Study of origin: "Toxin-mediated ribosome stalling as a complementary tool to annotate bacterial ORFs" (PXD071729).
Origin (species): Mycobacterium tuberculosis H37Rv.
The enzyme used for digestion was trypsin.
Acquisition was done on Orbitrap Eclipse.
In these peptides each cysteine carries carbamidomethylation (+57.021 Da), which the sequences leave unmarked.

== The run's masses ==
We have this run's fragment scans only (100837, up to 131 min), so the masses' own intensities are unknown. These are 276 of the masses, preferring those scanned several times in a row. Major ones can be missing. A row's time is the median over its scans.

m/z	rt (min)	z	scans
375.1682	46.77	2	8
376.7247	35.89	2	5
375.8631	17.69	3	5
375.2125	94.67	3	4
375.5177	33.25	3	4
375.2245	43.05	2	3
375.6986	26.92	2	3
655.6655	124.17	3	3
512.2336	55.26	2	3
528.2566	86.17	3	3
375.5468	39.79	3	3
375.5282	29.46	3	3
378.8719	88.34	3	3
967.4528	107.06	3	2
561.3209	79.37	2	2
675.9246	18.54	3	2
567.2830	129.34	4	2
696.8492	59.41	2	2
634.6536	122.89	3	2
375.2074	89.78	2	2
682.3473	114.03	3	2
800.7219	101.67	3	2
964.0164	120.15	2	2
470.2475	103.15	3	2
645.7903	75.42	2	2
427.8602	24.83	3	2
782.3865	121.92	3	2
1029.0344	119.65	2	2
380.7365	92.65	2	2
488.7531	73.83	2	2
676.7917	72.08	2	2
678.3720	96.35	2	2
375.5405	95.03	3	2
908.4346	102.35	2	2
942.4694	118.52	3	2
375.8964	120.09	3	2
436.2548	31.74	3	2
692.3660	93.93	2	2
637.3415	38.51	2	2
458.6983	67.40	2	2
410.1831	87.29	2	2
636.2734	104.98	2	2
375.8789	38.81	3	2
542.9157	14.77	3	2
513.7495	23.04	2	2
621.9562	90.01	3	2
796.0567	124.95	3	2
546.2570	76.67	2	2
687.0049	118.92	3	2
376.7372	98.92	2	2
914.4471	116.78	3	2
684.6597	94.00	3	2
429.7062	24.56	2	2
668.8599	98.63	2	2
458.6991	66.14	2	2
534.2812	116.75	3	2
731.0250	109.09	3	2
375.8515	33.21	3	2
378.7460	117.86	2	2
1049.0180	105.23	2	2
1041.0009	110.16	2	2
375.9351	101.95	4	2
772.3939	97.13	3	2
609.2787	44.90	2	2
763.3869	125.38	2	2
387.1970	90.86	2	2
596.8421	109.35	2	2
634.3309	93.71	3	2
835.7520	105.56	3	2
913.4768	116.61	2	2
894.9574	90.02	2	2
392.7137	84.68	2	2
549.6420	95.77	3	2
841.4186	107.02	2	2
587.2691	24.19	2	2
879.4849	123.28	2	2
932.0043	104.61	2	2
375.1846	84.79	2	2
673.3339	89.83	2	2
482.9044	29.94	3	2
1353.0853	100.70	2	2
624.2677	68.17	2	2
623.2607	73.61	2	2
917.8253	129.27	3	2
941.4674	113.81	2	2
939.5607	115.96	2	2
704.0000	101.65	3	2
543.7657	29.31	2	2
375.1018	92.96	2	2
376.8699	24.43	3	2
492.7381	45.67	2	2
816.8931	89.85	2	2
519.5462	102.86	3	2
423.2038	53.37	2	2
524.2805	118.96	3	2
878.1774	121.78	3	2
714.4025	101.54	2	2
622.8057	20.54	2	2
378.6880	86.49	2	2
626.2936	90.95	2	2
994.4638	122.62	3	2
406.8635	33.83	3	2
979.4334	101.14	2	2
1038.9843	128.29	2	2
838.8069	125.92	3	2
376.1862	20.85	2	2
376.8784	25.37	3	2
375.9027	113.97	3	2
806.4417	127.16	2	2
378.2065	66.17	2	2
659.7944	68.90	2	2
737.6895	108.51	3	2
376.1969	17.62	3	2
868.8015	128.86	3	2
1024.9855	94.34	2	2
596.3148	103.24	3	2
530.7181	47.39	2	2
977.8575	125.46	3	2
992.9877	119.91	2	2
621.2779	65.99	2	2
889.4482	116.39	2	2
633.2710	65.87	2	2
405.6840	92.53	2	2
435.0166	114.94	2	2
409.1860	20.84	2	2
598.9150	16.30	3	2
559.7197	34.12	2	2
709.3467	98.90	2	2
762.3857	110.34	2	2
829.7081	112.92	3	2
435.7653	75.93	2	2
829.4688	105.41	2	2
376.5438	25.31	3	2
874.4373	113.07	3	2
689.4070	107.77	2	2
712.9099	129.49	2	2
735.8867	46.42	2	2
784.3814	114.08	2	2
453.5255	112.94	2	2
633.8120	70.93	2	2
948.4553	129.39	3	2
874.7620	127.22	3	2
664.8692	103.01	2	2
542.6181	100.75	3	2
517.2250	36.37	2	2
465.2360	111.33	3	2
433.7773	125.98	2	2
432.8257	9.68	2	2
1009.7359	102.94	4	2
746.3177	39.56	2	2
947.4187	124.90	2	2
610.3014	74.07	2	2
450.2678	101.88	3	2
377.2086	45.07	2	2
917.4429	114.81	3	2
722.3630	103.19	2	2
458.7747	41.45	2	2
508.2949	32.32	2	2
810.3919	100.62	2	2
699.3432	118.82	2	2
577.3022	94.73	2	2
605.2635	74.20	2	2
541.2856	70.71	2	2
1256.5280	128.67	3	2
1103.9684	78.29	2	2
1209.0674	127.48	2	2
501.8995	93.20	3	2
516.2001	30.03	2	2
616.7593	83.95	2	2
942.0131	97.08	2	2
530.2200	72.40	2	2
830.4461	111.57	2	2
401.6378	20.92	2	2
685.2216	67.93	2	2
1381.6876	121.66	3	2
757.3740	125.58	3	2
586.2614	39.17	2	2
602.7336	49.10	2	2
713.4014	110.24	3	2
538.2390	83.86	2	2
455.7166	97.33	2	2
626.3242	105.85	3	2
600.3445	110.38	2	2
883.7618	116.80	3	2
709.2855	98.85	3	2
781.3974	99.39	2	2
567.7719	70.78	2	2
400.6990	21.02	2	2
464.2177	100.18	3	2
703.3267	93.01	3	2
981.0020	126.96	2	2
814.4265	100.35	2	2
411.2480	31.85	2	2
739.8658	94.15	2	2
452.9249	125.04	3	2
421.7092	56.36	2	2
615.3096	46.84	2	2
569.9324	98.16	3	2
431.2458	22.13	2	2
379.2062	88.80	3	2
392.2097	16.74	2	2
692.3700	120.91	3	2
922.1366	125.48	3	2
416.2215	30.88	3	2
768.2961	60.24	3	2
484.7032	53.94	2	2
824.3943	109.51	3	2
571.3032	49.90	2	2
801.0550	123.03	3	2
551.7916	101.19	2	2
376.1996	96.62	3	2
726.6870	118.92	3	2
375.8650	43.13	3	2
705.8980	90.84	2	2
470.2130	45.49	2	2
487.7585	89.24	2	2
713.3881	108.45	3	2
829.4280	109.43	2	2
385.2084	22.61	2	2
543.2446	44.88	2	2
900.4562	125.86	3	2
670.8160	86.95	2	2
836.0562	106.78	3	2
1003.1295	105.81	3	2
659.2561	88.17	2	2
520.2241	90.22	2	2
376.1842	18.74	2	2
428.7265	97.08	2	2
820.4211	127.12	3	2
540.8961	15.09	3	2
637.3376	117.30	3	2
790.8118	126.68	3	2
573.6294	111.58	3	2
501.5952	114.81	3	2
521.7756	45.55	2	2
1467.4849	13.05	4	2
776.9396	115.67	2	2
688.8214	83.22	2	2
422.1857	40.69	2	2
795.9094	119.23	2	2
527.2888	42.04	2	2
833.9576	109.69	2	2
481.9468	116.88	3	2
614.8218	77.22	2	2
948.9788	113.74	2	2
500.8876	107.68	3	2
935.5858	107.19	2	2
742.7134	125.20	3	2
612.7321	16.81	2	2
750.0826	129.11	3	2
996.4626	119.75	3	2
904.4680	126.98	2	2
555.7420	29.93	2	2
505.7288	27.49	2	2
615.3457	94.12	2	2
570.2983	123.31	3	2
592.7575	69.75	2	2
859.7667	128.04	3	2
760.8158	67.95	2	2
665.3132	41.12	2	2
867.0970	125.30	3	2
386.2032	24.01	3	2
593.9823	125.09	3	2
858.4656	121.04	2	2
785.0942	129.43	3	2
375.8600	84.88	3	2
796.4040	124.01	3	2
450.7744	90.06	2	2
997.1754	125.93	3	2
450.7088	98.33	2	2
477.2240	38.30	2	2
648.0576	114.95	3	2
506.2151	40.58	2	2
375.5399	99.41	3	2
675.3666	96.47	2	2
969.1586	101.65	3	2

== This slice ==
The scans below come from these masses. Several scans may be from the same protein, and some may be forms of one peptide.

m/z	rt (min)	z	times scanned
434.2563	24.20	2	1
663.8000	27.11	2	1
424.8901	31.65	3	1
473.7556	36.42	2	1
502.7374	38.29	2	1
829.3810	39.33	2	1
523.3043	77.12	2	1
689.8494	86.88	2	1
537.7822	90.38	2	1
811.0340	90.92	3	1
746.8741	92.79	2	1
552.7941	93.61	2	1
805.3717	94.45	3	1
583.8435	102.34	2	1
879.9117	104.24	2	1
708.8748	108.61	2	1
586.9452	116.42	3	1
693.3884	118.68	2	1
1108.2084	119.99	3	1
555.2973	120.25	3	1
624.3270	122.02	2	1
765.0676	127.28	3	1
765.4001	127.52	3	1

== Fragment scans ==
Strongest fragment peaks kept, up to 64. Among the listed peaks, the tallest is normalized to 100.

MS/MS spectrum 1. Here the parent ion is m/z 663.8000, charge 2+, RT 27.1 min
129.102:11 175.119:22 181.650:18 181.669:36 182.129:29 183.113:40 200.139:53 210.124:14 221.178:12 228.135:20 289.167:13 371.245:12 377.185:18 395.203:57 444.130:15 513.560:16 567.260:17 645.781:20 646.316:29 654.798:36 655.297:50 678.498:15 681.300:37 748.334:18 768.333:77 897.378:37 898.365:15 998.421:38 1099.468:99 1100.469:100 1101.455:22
Peak labels:
1100.47: y10 isotope
1099.47: y10
768.33: y7
395.20: y3
200.14: a2
655.30: precursor-NH3 2+
998.42: y9
681.30: y6
897.38: y8
654.80: precursor-H2O 2+
646.32: b6
175.12: y1
228.14: b2
567.26: y5
210.12: b2-H2O
Ranking: {"QVTTESNGDYGR": 0.99}
Protein: Conserved protein (Rv0822c, I6WZI4)

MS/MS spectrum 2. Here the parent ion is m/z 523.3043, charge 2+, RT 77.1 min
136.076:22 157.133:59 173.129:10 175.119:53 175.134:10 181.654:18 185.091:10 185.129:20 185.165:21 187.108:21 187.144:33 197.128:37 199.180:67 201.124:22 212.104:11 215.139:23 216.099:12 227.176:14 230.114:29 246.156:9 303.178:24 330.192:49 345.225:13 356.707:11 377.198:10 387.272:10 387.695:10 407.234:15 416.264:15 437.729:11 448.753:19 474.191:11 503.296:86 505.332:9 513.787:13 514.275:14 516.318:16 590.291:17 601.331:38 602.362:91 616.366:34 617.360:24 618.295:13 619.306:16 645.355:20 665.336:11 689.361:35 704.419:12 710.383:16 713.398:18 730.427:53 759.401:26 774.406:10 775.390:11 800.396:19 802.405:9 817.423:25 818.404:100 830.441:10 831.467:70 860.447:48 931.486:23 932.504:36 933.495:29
Peak labels:
602.36: y6
503.30: y5
831.47: y8
730.43: y7
175.12: y1
197.13: b2-H2O
932.50: y9
187.14: a2
303.18: y3
215.14: b2
713.40: y7-NH3
407.23: y8-H2O 2+
416.26: y4
356.71: y7-H2O 2+
Ranking: {"LTTQVSLAGR": 0.99}
Protein: Ribonuclease E (rne, P71905)
Likely co-fragmented peptide: ALTNEEIVR, 2+, precursor 522.79. Ions: b2 185.13, y3 387.27, y4 516.32, y5 645.36, y6 759.40, y7 860.45

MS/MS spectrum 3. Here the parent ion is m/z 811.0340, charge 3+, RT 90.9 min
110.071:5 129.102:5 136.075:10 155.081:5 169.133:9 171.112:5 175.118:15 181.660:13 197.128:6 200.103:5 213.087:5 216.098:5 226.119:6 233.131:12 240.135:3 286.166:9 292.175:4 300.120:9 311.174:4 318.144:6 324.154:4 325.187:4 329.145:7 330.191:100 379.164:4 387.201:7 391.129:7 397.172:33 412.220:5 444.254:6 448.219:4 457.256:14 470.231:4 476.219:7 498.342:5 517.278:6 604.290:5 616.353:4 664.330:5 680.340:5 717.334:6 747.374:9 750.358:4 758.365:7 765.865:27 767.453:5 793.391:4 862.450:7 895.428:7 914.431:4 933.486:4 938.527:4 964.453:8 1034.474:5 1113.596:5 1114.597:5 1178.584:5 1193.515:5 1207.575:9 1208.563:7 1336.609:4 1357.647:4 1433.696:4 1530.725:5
Peak labels:
397.17: PPSD internal
765.87: y13 2+
175.12: y1
233.13: a2
300.12: PSD internal
1207.58: y10
895.43: y7
758.37: y6
387.20: y3
717.33: y12 2+
226.12: GAP internal
197.13: b2-CH4SO
110.07: Imm-H
604.29: y10 2+
1530.73: y13
1336.61: y11
448.22: y7 2+
324.15: PPE internal
Ranking: {"M[Oxidation]IDGAPPSDPPEPSQHEELPDR as its M+1 isotope": 0.90}
Protein: Ribonuclease E (rne, P71905)

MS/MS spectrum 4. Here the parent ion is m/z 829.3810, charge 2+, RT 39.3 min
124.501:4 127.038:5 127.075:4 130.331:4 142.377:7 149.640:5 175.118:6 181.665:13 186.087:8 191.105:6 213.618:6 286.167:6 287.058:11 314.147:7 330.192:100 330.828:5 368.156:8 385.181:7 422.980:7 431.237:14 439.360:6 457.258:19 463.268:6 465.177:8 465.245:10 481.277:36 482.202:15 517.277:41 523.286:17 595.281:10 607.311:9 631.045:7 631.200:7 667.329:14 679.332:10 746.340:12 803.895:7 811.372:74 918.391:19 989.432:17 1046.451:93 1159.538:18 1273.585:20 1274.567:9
Peak labels:
1046.45: y12
1273.59: y14
918.39: y10
1159.54: y13
989.43: y11
482.20: b6-NH3
431.24: y5
746.34: y8
595.28: b7-NH3
368.16: b5-NH3
186.09: GAG internal
385.18: b5
314.15: b4
175.12: y1
Ranking: {"AGANANIGAGDAEDAGGAR": 0.99}
Protein: Conserved protein (Rv0822c, I6WZI4)

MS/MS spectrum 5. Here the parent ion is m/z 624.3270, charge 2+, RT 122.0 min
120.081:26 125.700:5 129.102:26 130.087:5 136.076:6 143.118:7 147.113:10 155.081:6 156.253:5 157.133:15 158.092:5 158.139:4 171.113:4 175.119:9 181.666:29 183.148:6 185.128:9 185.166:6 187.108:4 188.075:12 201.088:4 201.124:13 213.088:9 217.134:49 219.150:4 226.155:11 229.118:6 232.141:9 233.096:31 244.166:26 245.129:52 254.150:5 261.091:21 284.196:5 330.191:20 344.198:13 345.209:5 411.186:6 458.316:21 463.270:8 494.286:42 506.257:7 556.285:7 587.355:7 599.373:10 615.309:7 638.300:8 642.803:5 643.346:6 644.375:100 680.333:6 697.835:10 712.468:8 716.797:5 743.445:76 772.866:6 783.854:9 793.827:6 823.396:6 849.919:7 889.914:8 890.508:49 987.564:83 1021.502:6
Peak labels:
644.38: y6
987.56: y9
743.45: y7
245.13: PF internal
890.51: y8
217.13: PF-CO internal
494.29: y9 2+
233.10: a2
120.08: Imm-F
261.09: b2
458.32: y4
344.20: PFV internal
175.12: y1
232.14: y2
143.12: IG-CO internal
587.36: y5
643.35: PFVGEL internal
158.09: y1-NH3
284.20: LIG internal
171.11: IG internal
Ranking: {"MEPFVGELIGR": 0.99}
Protein: Probable oxidoreductase (lpdB, I6Y4U4)

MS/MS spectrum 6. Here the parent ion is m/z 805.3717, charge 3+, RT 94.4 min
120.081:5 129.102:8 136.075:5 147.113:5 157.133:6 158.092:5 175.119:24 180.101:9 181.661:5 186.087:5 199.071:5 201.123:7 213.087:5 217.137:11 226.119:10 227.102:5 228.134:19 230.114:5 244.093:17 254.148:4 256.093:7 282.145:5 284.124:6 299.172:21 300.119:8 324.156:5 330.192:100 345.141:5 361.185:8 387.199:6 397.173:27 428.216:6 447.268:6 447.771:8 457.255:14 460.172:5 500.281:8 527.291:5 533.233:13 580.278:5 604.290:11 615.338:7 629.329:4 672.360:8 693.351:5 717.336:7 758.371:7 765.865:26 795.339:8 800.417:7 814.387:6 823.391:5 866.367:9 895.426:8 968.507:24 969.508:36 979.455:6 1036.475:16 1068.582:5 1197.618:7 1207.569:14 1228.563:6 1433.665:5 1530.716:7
Peak labels:
397.17: PPSD internal
765.87: y13 2+
175.12: y1
244.09: DGA internal
1207.57: y10
604.29: y10 2+
217.14: a2
226.12: GAP internal
866.37: b9-H2O
895.43: y7
500.28: y4
300.12: PSD internal
717.34: y12 2+
758.37: y6
1530.72: y13
387.20: y3
324.16: PPE internal
282.15: PPS internal
158.09: y1-NH3
1433.67: y12
629.33: y5
Ranking: {"MIDGAPPSDPPEPSQHEELPDR": 0.90}
Protein: Ribonuclease E (rne, P71905)
Likely co-fragmented peptide: INAIEVPAGAGPELEK, 2+, precursor 804.44. Ions: y1 147.11, b2 228.13, b3 299.17, y5 615.34, y6 672.36, y8 800.42, y10 968.51

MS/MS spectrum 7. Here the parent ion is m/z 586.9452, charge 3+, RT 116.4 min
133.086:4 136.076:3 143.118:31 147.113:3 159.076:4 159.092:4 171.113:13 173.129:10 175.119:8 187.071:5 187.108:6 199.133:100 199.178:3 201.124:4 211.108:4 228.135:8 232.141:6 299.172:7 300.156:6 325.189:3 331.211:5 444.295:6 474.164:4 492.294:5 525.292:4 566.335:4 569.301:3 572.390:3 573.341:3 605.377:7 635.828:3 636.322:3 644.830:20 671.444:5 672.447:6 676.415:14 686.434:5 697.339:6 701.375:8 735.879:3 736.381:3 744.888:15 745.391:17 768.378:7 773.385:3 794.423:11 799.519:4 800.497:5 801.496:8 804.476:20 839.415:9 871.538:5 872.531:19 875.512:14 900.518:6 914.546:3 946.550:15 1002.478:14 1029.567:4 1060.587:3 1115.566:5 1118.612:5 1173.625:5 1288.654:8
Peak labels:
143.12: a2
1002.48: y9
171.11: b2
839.42: y8
175.12: y1
768.38: y7
697.34: y6
1115.57: y10
159.09: Imm-W
525.29: y4
136.08: Imm-Y
Ranking: {"AVDDGWLYAAGDVNHR": 0.99}
Protein: Probable oxidoreductase (lpdB, I6Y4U4)
Likely co-fragmented peptide: AVVSIDGSDDLNKLVGR, 3+, precursor 586.65. Ions: y2 232.14, y3 331.21, y4 444.30, y5 572.39, y6 686.43, y7 799.52, y8 914.55, y9 1029.57, y11 1173.63, y12 1288.65

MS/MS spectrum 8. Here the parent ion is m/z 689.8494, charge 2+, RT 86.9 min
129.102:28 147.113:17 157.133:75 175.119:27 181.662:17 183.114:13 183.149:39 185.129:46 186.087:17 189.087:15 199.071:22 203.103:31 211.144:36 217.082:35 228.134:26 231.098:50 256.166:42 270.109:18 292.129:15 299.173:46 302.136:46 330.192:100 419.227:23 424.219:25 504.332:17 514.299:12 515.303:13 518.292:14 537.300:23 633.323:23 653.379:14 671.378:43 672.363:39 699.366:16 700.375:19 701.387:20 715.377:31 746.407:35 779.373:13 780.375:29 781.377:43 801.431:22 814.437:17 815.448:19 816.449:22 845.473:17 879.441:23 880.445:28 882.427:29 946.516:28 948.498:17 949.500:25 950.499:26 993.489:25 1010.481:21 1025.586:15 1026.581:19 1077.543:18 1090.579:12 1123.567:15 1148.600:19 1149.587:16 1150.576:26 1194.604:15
Peak labels:
231.10: b2
302.14: b3
746.41: y7
203.10: a2
129.10: y1-H2O
946.52: y9
419.23: y4
633.32: y6
1148.60: y11
845.47: y8
147.11: y1
518.29: y5
Ranking: {"TEAMTVIDVNTGK": 0.99}
Protein: Ribonuclease E (rne, P71905)
Likely co-fragmented peptide: AIALQSEEIYNK, 2+, precursor 689.86. Ions: b2 185.13, b3 256.17, y3 424.22, y4 537.30, y7 882.43, y8 1010.48, y9 1123.57, y10 1194.60

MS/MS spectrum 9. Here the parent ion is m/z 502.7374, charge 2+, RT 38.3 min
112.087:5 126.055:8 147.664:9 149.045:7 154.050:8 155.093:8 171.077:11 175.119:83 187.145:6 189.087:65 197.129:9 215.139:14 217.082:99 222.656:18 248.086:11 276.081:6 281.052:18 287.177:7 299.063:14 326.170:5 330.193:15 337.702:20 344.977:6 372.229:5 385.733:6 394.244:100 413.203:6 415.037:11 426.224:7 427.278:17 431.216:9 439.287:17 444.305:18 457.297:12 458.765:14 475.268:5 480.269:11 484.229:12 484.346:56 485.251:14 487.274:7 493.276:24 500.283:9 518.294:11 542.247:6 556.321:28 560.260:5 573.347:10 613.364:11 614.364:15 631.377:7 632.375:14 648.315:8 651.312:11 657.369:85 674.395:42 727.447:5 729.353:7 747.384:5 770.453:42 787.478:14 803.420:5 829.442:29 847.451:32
Peak labels:
175.12: y1
648.32: y5
112.09: Imm-R-NH3
747.38: y6
Ranking: {"CPVIEACR": 0.90}
Protein: Redox- and pH-responsive transcriptional regulator WhiB3 (whiB3, P9WF41)
Likely co-fragmented peptide: SEITELRR, 2+, precursor 502.28. Ions: b2 217.08, b4 431.22, y3 444.31, b5 560.26, y4 573.35, y5 674.40, y6 787.48, b7 829.44

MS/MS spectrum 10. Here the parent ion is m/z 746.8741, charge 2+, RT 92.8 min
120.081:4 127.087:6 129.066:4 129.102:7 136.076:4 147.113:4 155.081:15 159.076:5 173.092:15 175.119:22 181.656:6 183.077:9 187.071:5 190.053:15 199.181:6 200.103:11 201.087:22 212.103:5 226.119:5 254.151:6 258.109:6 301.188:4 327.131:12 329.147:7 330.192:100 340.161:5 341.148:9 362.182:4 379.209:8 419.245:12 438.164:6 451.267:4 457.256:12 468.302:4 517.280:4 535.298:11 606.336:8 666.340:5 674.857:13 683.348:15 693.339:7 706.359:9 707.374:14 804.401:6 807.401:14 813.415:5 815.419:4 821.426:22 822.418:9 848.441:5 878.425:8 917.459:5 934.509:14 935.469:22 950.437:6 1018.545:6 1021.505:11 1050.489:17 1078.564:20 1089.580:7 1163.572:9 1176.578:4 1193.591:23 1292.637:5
Peak labels:
1193.59: y12
821.43: y8
175.12: y1
201.09: b2
1078.56: y11
173.09: a2
934.51: y9
535.30: y5
183.08: b2-H2O
379.21: y3
606.34: y6
804.40: y8-NH3
120.08: Imm-F
362.18: y3-NH3
Ranking: {"EAVDGSINTAGVFGR": 0.99}
Protein: Probable oxidoreductase (lpdB, I6Y4U4)
Likely co-fragmented peptide: GAAELDGATATDMLR, 2+, precursor 746.36. Ions: b2 129.07, b3 200.10, b4 329.15, y3 419.25, y6 706.36, y7 807.40, y10 1050.49, y11 1163.57

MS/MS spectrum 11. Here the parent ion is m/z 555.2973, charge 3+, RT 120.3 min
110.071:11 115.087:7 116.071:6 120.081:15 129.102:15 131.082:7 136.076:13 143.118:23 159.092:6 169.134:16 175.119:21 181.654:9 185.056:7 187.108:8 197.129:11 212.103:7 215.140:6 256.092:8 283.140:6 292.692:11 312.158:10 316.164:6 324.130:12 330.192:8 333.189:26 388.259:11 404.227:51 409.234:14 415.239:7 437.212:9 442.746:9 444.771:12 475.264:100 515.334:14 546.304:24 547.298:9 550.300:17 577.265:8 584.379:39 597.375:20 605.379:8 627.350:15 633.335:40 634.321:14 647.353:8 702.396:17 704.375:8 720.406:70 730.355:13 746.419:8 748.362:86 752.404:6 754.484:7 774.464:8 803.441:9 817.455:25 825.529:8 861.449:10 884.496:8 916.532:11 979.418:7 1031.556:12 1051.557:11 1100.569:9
Peak labels:
475.26: y5
748.36: y8
720.41: b7
404.23: y4
633.34: y7
333.19: y3
817.46: b8
546.30: y6
143.12: a2
175.12: y1
702.40: b7-H2O
169.13: PV-CO internal
409.23: b8 2+
730.36: y8-H2O
324.13: HAD internal
1031.56: b10
197.13: PV internal
916.53: b9
110.07: Imm-H
312.16: DPV internal
1100.57: b11-H2O
605.38: b6
316.16: y3-NH3
Ranking: {"GILLHADPVDSAAATGR": 0.99}
Protein: Ribonuclease E (rne, P71905)

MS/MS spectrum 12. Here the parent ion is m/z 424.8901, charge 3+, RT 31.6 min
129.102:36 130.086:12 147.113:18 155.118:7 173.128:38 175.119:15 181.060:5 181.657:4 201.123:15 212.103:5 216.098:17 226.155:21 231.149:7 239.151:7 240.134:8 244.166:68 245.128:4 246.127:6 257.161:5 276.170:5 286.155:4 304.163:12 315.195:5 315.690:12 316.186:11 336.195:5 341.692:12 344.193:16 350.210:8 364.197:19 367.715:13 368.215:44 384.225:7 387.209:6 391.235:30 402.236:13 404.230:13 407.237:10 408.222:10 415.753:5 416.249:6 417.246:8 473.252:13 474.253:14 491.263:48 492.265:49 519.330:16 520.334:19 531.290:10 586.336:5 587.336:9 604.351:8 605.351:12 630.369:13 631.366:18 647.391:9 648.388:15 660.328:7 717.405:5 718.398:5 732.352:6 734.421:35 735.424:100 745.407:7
Peak labels:
175.12: y1
402.24: b4
304.16: y2
531.29: y4
417.25: y3
660.33: y5
384.23: b4-H2O
286.16: y2-H2O
Ranking: {"KSSVPNENIER": 0.90}
Protein: Probable transcriptional regulatory protein Rv2603c (Rv2603c, P9WGA5)
Likely co-fragmented peptide: LSQKFPK, 2+, precursor 424.26. Ions: y1 147.11, b2 201.12, y2 244.17, y3 391.24, y4 519.33, b5 604.35, y5 647.39, y6 734.42

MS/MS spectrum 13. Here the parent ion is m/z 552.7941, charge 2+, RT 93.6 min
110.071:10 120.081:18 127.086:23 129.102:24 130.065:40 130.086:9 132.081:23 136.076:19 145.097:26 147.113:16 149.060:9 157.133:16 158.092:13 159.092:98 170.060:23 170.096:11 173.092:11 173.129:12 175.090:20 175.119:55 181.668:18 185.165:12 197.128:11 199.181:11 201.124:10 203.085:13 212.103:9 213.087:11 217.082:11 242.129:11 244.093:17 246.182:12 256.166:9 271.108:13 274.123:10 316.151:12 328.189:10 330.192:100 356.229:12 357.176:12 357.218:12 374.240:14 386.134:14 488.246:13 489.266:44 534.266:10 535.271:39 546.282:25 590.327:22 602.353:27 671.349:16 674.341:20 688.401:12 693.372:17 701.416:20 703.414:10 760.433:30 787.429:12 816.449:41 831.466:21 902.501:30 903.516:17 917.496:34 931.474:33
Peak labels:
175.12: y1
760.43: y8
902.50: y10
590.33: y6
831.47: y9
175.09: a2
203.09: b2
158.09: y1-NH3
703.41: y7
274.12: b3
Ranking: {"AMAAGLSSLAGR": 0.90}
Protein: Ribonuclease E (rne, P71905)
Likely co-fragmented peptide: WTDVIDQVK, 2+, precursor 552.29. Ions: y1 147.11, y2 246.18, y3 374.24, y4 489.27, y5 602.35, y6 701.42, y7 816.45, y8 917.50

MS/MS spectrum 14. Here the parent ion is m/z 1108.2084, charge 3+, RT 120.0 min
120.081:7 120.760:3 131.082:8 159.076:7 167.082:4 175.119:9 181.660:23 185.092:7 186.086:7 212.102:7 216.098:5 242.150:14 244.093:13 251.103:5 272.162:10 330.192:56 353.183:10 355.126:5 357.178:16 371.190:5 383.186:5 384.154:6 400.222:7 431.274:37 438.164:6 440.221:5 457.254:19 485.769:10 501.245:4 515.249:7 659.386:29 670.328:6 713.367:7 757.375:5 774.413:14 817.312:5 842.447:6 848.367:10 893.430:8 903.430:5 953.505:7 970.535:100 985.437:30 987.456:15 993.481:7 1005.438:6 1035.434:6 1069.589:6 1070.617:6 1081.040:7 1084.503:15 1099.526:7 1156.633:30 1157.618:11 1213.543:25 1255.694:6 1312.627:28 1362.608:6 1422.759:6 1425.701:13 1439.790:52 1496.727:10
Peak labels:
970.54: y9
330.19: y6 2+
1439.79: y14
431.27: y4
1156.63: y11
659.39: y6
357.18: LQD internal
774.41: y7
242.15: LQ internal
244.09: QD internal
485.77: y9 2+
272.16: b3
131.08: a2
400.22: b4
953.51: y9-NH3
120.08: Imm-F
159.08: b2
185.09: PS internal
515.25: b5
1069.59: y10
1255.69: y12
1422.76: y14-NH3
757.38: y7-NH3
216.10: QD-CO internal
167.08: PS-H2O internal
Ranking: {"SALQDAGIDYESAEASFQPSVSVPVDLDGARK": 0.90}
Protein: Probable transcriptional regulatory protein Rv2603c (Rv2603c, P9WGA5)

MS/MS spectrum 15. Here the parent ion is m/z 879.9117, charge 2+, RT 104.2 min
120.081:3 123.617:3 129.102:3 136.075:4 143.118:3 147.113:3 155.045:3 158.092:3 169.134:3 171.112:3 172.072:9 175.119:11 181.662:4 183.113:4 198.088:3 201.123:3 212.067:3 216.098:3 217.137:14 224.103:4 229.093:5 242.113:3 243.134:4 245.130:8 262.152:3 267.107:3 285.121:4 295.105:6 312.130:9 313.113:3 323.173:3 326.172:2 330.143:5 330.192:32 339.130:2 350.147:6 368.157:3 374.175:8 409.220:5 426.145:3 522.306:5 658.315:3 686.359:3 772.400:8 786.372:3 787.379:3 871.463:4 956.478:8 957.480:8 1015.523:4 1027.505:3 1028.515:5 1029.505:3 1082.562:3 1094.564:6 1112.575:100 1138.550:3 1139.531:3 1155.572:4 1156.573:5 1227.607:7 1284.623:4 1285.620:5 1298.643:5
Peak labels:
1112.58: y10
175.12: y1
312.13: b4-H2O
172.07: b2
772.40: y6
1227.61: y11
1094.56: y10-H2O
330.14: b4
522.31: y4
409.22: y3
1298.64: y12
229.09: b3
136.08: Imm-Y
224.10: PGS-H2O internal
1015.52: y9
871.46: y7
120.08: Imm-F
158.09: y1-NH3
155.05: b2-NH3
262.15: y2
313.11: b4-NH3
198.09: GGT-H2O internal
242.11: PGS internal
216.10: GGT internal
212.07: b3-NH3
Ranking: {"NGGTMADPGSVSYLFSR": 0.99}
Protein: Probable transcriptional regulatory protein Rv2603c (Rv2603c, P9WGA5)
Likely co-fragmented peptide: MLEVEQAGIQMAGHSR, 2+, precursor 878.93. Ions: b2 245.13, b3 374.18, y6 658.32, y7 786.37, y9 956.48, y10 1027.51, y11 1155.57

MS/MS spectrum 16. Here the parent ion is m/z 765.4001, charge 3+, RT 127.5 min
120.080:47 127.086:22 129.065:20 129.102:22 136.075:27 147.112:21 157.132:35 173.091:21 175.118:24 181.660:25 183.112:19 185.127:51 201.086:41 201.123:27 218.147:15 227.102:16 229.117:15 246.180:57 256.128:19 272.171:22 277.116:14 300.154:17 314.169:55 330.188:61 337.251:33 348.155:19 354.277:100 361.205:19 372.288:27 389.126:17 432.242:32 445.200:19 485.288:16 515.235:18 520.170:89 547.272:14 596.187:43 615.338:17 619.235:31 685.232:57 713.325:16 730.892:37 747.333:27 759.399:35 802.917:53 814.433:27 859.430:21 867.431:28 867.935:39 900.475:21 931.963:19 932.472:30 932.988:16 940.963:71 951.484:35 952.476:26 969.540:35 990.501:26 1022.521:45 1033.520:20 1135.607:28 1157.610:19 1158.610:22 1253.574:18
Peak labels:
940.96: y17 2+
314.17: b3
802.92: y15 2+
185.13: b2
120.08: Imm-F
1022.52: y9
867.94: y16 2+ isotope
730.89: y13 2+
951.48: y8
759.40: y14 2+
157.13: a2
932.47: y17-NH3 2+
867.43: y16 2+
1135.61: y10
814.43: y7
990.50: y18 2+
175.12: y1
272.17: y2
931.96: y17-H2O 2+
300.15: AEV internal
Ranking: {"LAEVFESGPEVLAHNVETVPR as its M+1 isotope": 0.99}
Protein: Lipoyl synthase (lipA, P9WK91)

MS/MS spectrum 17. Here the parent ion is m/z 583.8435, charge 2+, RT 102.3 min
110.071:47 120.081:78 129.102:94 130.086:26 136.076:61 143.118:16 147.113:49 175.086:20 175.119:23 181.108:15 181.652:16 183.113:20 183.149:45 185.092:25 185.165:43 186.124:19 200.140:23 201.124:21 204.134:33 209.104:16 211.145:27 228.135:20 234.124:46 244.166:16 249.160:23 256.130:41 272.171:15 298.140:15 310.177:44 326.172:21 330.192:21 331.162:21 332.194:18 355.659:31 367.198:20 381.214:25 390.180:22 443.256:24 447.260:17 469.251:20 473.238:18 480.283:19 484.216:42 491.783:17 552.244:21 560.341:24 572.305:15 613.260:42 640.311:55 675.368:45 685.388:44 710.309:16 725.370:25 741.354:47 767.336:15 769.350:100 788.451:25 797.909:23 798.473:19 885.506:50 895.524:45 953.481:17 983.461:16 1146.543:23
Peak labels:
129.10: y1-H2O
147.11: y1
895.52: y8
685.39: y6
130.09: y1-NH3
798.47: y7
473.24: y4
244.17: y2
572.31: y5
Ranking: {"TGIPLLVDNPK": 0.90}
Protein: Type III pantothenate kinase (coaX, P9WPA1)
Likely co-fragmented peptide: GVPRDDEPPLDLSNVK, 3+, precursor 584.31. Ions: y4 447.26, y5 560.34, y6 675.37, b7 769.35, y7 788.45, y8 885.51

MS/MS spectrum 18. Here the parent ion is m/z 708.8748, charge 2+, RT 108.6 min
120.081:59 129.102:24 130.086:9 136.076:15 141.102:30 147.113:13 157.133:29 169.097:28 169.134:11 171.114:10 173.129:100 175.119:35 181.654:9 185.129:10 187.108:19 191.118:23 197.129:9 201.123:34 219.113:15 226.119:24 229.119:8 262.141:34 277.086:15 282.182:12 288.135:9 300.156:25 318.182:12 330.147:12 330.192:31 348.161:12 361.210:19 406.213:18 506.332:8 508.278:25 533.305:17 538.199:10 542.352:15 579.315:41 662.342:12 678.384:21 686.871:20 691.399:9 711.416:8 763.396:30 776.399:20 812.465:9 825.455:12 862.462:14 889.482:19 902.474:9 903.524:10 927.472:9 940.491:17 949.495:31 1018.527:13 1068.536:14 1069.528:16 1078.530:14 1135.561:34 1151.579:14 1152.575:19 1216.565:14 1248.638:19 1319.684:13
Peak labels:
201.12: y2-NH3
157.13: a2
300.16: b3
129.10: y1-H2O
776.40: y8
889.48: y9
406.21: y4
147.11: y1
1018.53: y10
185.13: b2
130.09: y1-NH3
Ranking: {"AIDVEIGDVVMGAK": 0.99}
Protein: Probable oxidoreductase (lpdB, I6Y4U4)
Likely co-fragmented peptide: TVM[Oxidation]ENFVAFVDK, 2+, precursor 708.35. Ions: y2 262.14, b3 348.16, y3 361.21, y4 508.28, y5 579.32, y6 678.38, y7 825.46, y9 1068.54

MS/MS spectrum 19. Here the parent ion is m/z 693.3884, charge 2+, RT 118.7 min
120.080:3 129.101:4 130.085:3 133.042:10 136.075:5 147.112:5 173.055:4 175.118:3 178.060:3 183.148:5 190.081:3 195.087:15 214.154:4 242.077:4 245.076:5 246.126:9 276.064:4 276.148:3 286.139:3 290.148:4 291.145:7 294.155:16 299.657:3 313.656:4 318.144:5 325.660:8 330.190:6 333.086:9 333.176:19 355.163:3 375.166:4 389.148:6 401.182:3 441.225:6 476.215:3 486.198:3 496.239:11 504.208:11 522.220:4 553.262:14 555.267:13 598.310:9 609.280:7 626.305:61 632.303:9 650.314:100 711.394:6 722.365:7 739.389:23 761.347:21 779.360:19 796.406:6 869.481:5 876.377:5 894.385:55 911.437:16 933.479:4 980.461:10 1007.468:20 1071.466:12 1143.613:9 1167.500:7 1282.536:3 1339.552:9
Peak labels: none made
Ranking: unknown

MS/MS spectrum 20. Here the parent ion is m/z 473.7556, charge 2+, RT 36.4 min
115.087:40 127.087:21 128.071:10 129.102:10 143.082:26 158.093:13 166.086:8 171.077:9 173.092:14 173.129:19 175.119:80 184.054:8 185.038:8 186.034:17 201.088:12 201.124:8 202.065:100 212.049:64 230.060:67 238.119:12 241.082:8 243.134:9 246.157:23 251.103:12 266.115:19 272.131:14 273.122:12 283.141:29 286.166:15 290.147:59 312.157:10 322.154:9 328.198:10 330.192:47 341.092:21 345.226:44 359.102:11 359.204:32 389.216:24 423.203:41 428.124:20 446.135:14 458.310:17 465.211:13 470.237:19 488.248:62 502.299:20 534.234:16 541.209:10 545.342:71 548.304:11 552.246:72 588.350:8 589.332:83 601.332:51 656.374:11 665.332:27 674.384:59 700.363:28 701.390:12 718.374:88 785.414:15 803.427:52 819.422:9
Peak labels: none made
Ranking: no peptide assigned
Part of the spectrum fits: AAEESIVAR, 2+, precursor 473.25. Ions: b2 143.08, y1 175.12, y2 246.16, y3 345.23, y4 458.31, y5 545.34, y6 674.38, y7 803.43

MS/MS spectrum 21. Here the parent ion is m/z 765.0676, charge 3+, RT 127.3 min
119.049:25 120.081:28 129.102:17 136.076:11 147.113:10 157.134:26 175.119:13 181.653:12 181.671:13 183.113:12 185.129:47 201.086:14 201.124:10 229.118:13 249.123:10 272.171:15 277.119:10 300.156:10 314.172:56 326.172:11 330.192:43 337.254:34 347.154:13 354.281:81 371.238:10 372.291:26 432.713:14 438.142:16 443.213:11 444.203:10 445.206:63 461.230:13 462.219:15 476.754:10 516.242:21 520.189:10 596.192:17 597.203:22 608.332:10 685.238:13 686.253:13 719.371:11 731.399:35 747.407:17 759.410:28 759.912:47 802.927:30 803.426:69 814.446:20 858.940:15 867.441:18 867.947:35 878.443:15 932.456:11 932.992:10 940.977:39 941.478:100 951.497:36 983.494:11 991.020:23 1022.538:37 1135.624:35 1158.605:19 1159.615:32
Peak labels:
314.17: b3
185.13: b2
759.91: y14 2+ isotope
940.98: y17 2+
1022.54: y9
951.50: y8
1135.62: y10
867.95: y16 2+ isotope
802.93: y15 2+
759.41: y14 2+
120.08: Imm-F
157.13: a2
814.45: y7
867.44: y16 2+
858.94: y16-NH3 2+
272.17: y2
175.12: y1
932.46: y17-NH3 2+
326.17: PEV internal
371.24: y3
300.16: AEV internal
Ranking: {"LAEVFESGPEVLAHNVETVPR": 0.99}
Protein: Lipoyl synthase (lipA, P9WK91)

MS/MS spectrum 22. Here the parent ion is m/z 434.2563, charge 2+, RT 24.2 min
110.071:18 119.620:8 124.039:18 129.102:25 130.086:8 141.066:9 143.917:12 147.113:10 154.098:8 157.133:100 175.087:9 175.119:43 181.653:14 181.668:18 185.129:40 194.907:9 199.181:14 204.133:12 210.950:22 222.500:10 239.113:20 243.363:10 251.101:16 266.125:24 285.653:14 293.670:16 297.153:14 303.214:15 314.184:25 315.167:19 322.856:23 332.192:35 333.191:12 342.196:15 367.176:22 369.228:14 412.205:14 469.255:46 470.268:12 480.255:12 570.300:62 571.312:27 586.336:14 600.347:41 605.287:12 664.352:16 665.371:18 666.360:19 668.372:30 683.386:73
Peak labels:
157.13: a2
683.39: y6
570.30: y5
469.26: y4
185.13: b2
332.19: y3
314.18: y3-H2O
129.10: y1-H2O
266.13: HQ internal
367.18: THQ internal
239.11: TH internal
315.17: y3-NH3
666.36: y6-NH3
110.07: Imm-H
665.37: y6-H2O
342.20: y6 2+
285.65: y5 2+
480.26: LTHQ internal
333.19: y6-H2O 2+
204.13: y2
147.11: y1
130.09: y1-NH3
Ranking: {"ALLTHQGK": 0.99}
Protein: Probable oxidoreductase (lpdB, I6Y4U4)

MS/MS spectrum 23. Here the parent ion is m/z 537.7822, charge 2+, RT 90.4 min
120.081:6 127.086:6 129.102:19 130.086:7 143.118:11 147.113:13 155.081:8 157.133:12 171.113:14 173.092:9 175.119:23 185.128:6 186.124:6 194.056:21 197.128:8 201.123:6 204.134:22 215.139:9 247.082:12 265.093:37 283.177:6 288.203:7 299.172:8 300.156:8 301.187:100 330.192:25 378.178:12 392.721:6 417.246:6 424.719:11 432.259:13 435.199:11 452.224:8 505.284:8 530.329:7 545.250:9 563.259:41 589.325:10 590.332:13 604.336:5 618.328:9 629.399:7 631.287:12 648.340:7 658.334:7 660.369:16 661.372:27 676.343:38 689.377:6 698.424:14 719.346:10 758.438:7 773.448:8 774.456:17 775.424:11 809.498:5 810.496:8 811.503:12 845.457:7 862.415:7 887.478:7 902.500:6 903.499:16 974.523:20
Peak labels: none made
Ranking: no confident match

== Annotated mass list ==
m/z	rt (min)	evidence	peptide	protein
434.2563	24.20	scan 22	ALLTHQGK	lpdB
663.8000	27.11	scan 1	QVTTESNGDYGR	Conserved protein (I6WZI4)
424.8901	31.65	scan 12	KSSVPNENIER	Rv2603c
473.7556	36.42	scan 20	unknown	-
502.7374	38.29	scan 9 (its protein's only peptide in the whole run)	CPVIEACR	whiB3 (rests on one peptide)
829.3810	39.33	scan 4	AGANANIGAGDAEDAGGAR	Conserved protein (I6WZI4)
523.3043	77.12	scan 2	LTTQVSLAGR	rne
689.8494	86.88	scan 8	TEAMTVIDVNTGK	rne
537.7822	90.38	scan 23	unknown	-
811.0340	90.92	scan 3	M[Oxidation]IDGAPPSDPPEPSQHEELPDR as its M+1 isotope	rne
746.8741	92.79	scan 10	EAVDGSINTAGVFGR	lpdB
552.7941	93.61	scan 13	AMAAGLSSLAGR	rne
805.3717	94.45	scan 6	MIDGAPPSDPPEPSQHEELPDR	rne
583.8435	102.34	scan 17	TGIPLLVDNPK	coaX
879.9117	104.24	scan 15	NGGTMADPGSVSYLFSR	Rv2603c
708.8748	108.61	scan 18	AIDVEIGDVVMGAK	lpdB
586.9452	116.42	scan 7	AVDDGWLYAAGDVNHR	lpdB
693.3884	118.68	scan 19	unknown	-
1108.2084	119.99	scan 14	SALQDAGIDYESAEASFQPSVSVPVDLDGARK	Rv2603c
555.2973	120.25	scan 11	GILLHADPVDSAAATGR	rne
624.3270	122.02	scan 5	MEPFVGELIGR	lpdB
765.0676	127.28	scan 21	LAEVFESGPEVLAHNVETVPR	lipA
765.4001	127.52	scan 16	LAEVFESGPEVLAHNVETVPR as its M+1 isotope	lipA

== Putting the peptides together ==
- Scans 1 and 4: 2 peptides of Conserved protein (Rv0822c, I6WZI4). These scans cover residues 236-254 and 401-412 of its 684 residues.
- Scans 2, 3, 6, 8, 11 and 13: 5 peptides of Ribonuclease E (rne, P71905). These scans cover residues 1-22, 450-459, 640-652, 756-772 and 814-825 of its 953 residues.
- Scans 5, 7, 10, 18 and 22: 5 peptides of Probable oxidoreductase (lpdB, I6Y4U4). These scans cover residues 88-102, 230-240, 318-341 and 406-419 of its 499 residues.
- Scans 12, 14 and 15: 3 peptides of Probable transcriptional regulatory protein Rv2603c (Rv2603c, P9WGA5). These scans cover residues 58-68, 121-137 and 186-217 of its 251 residues.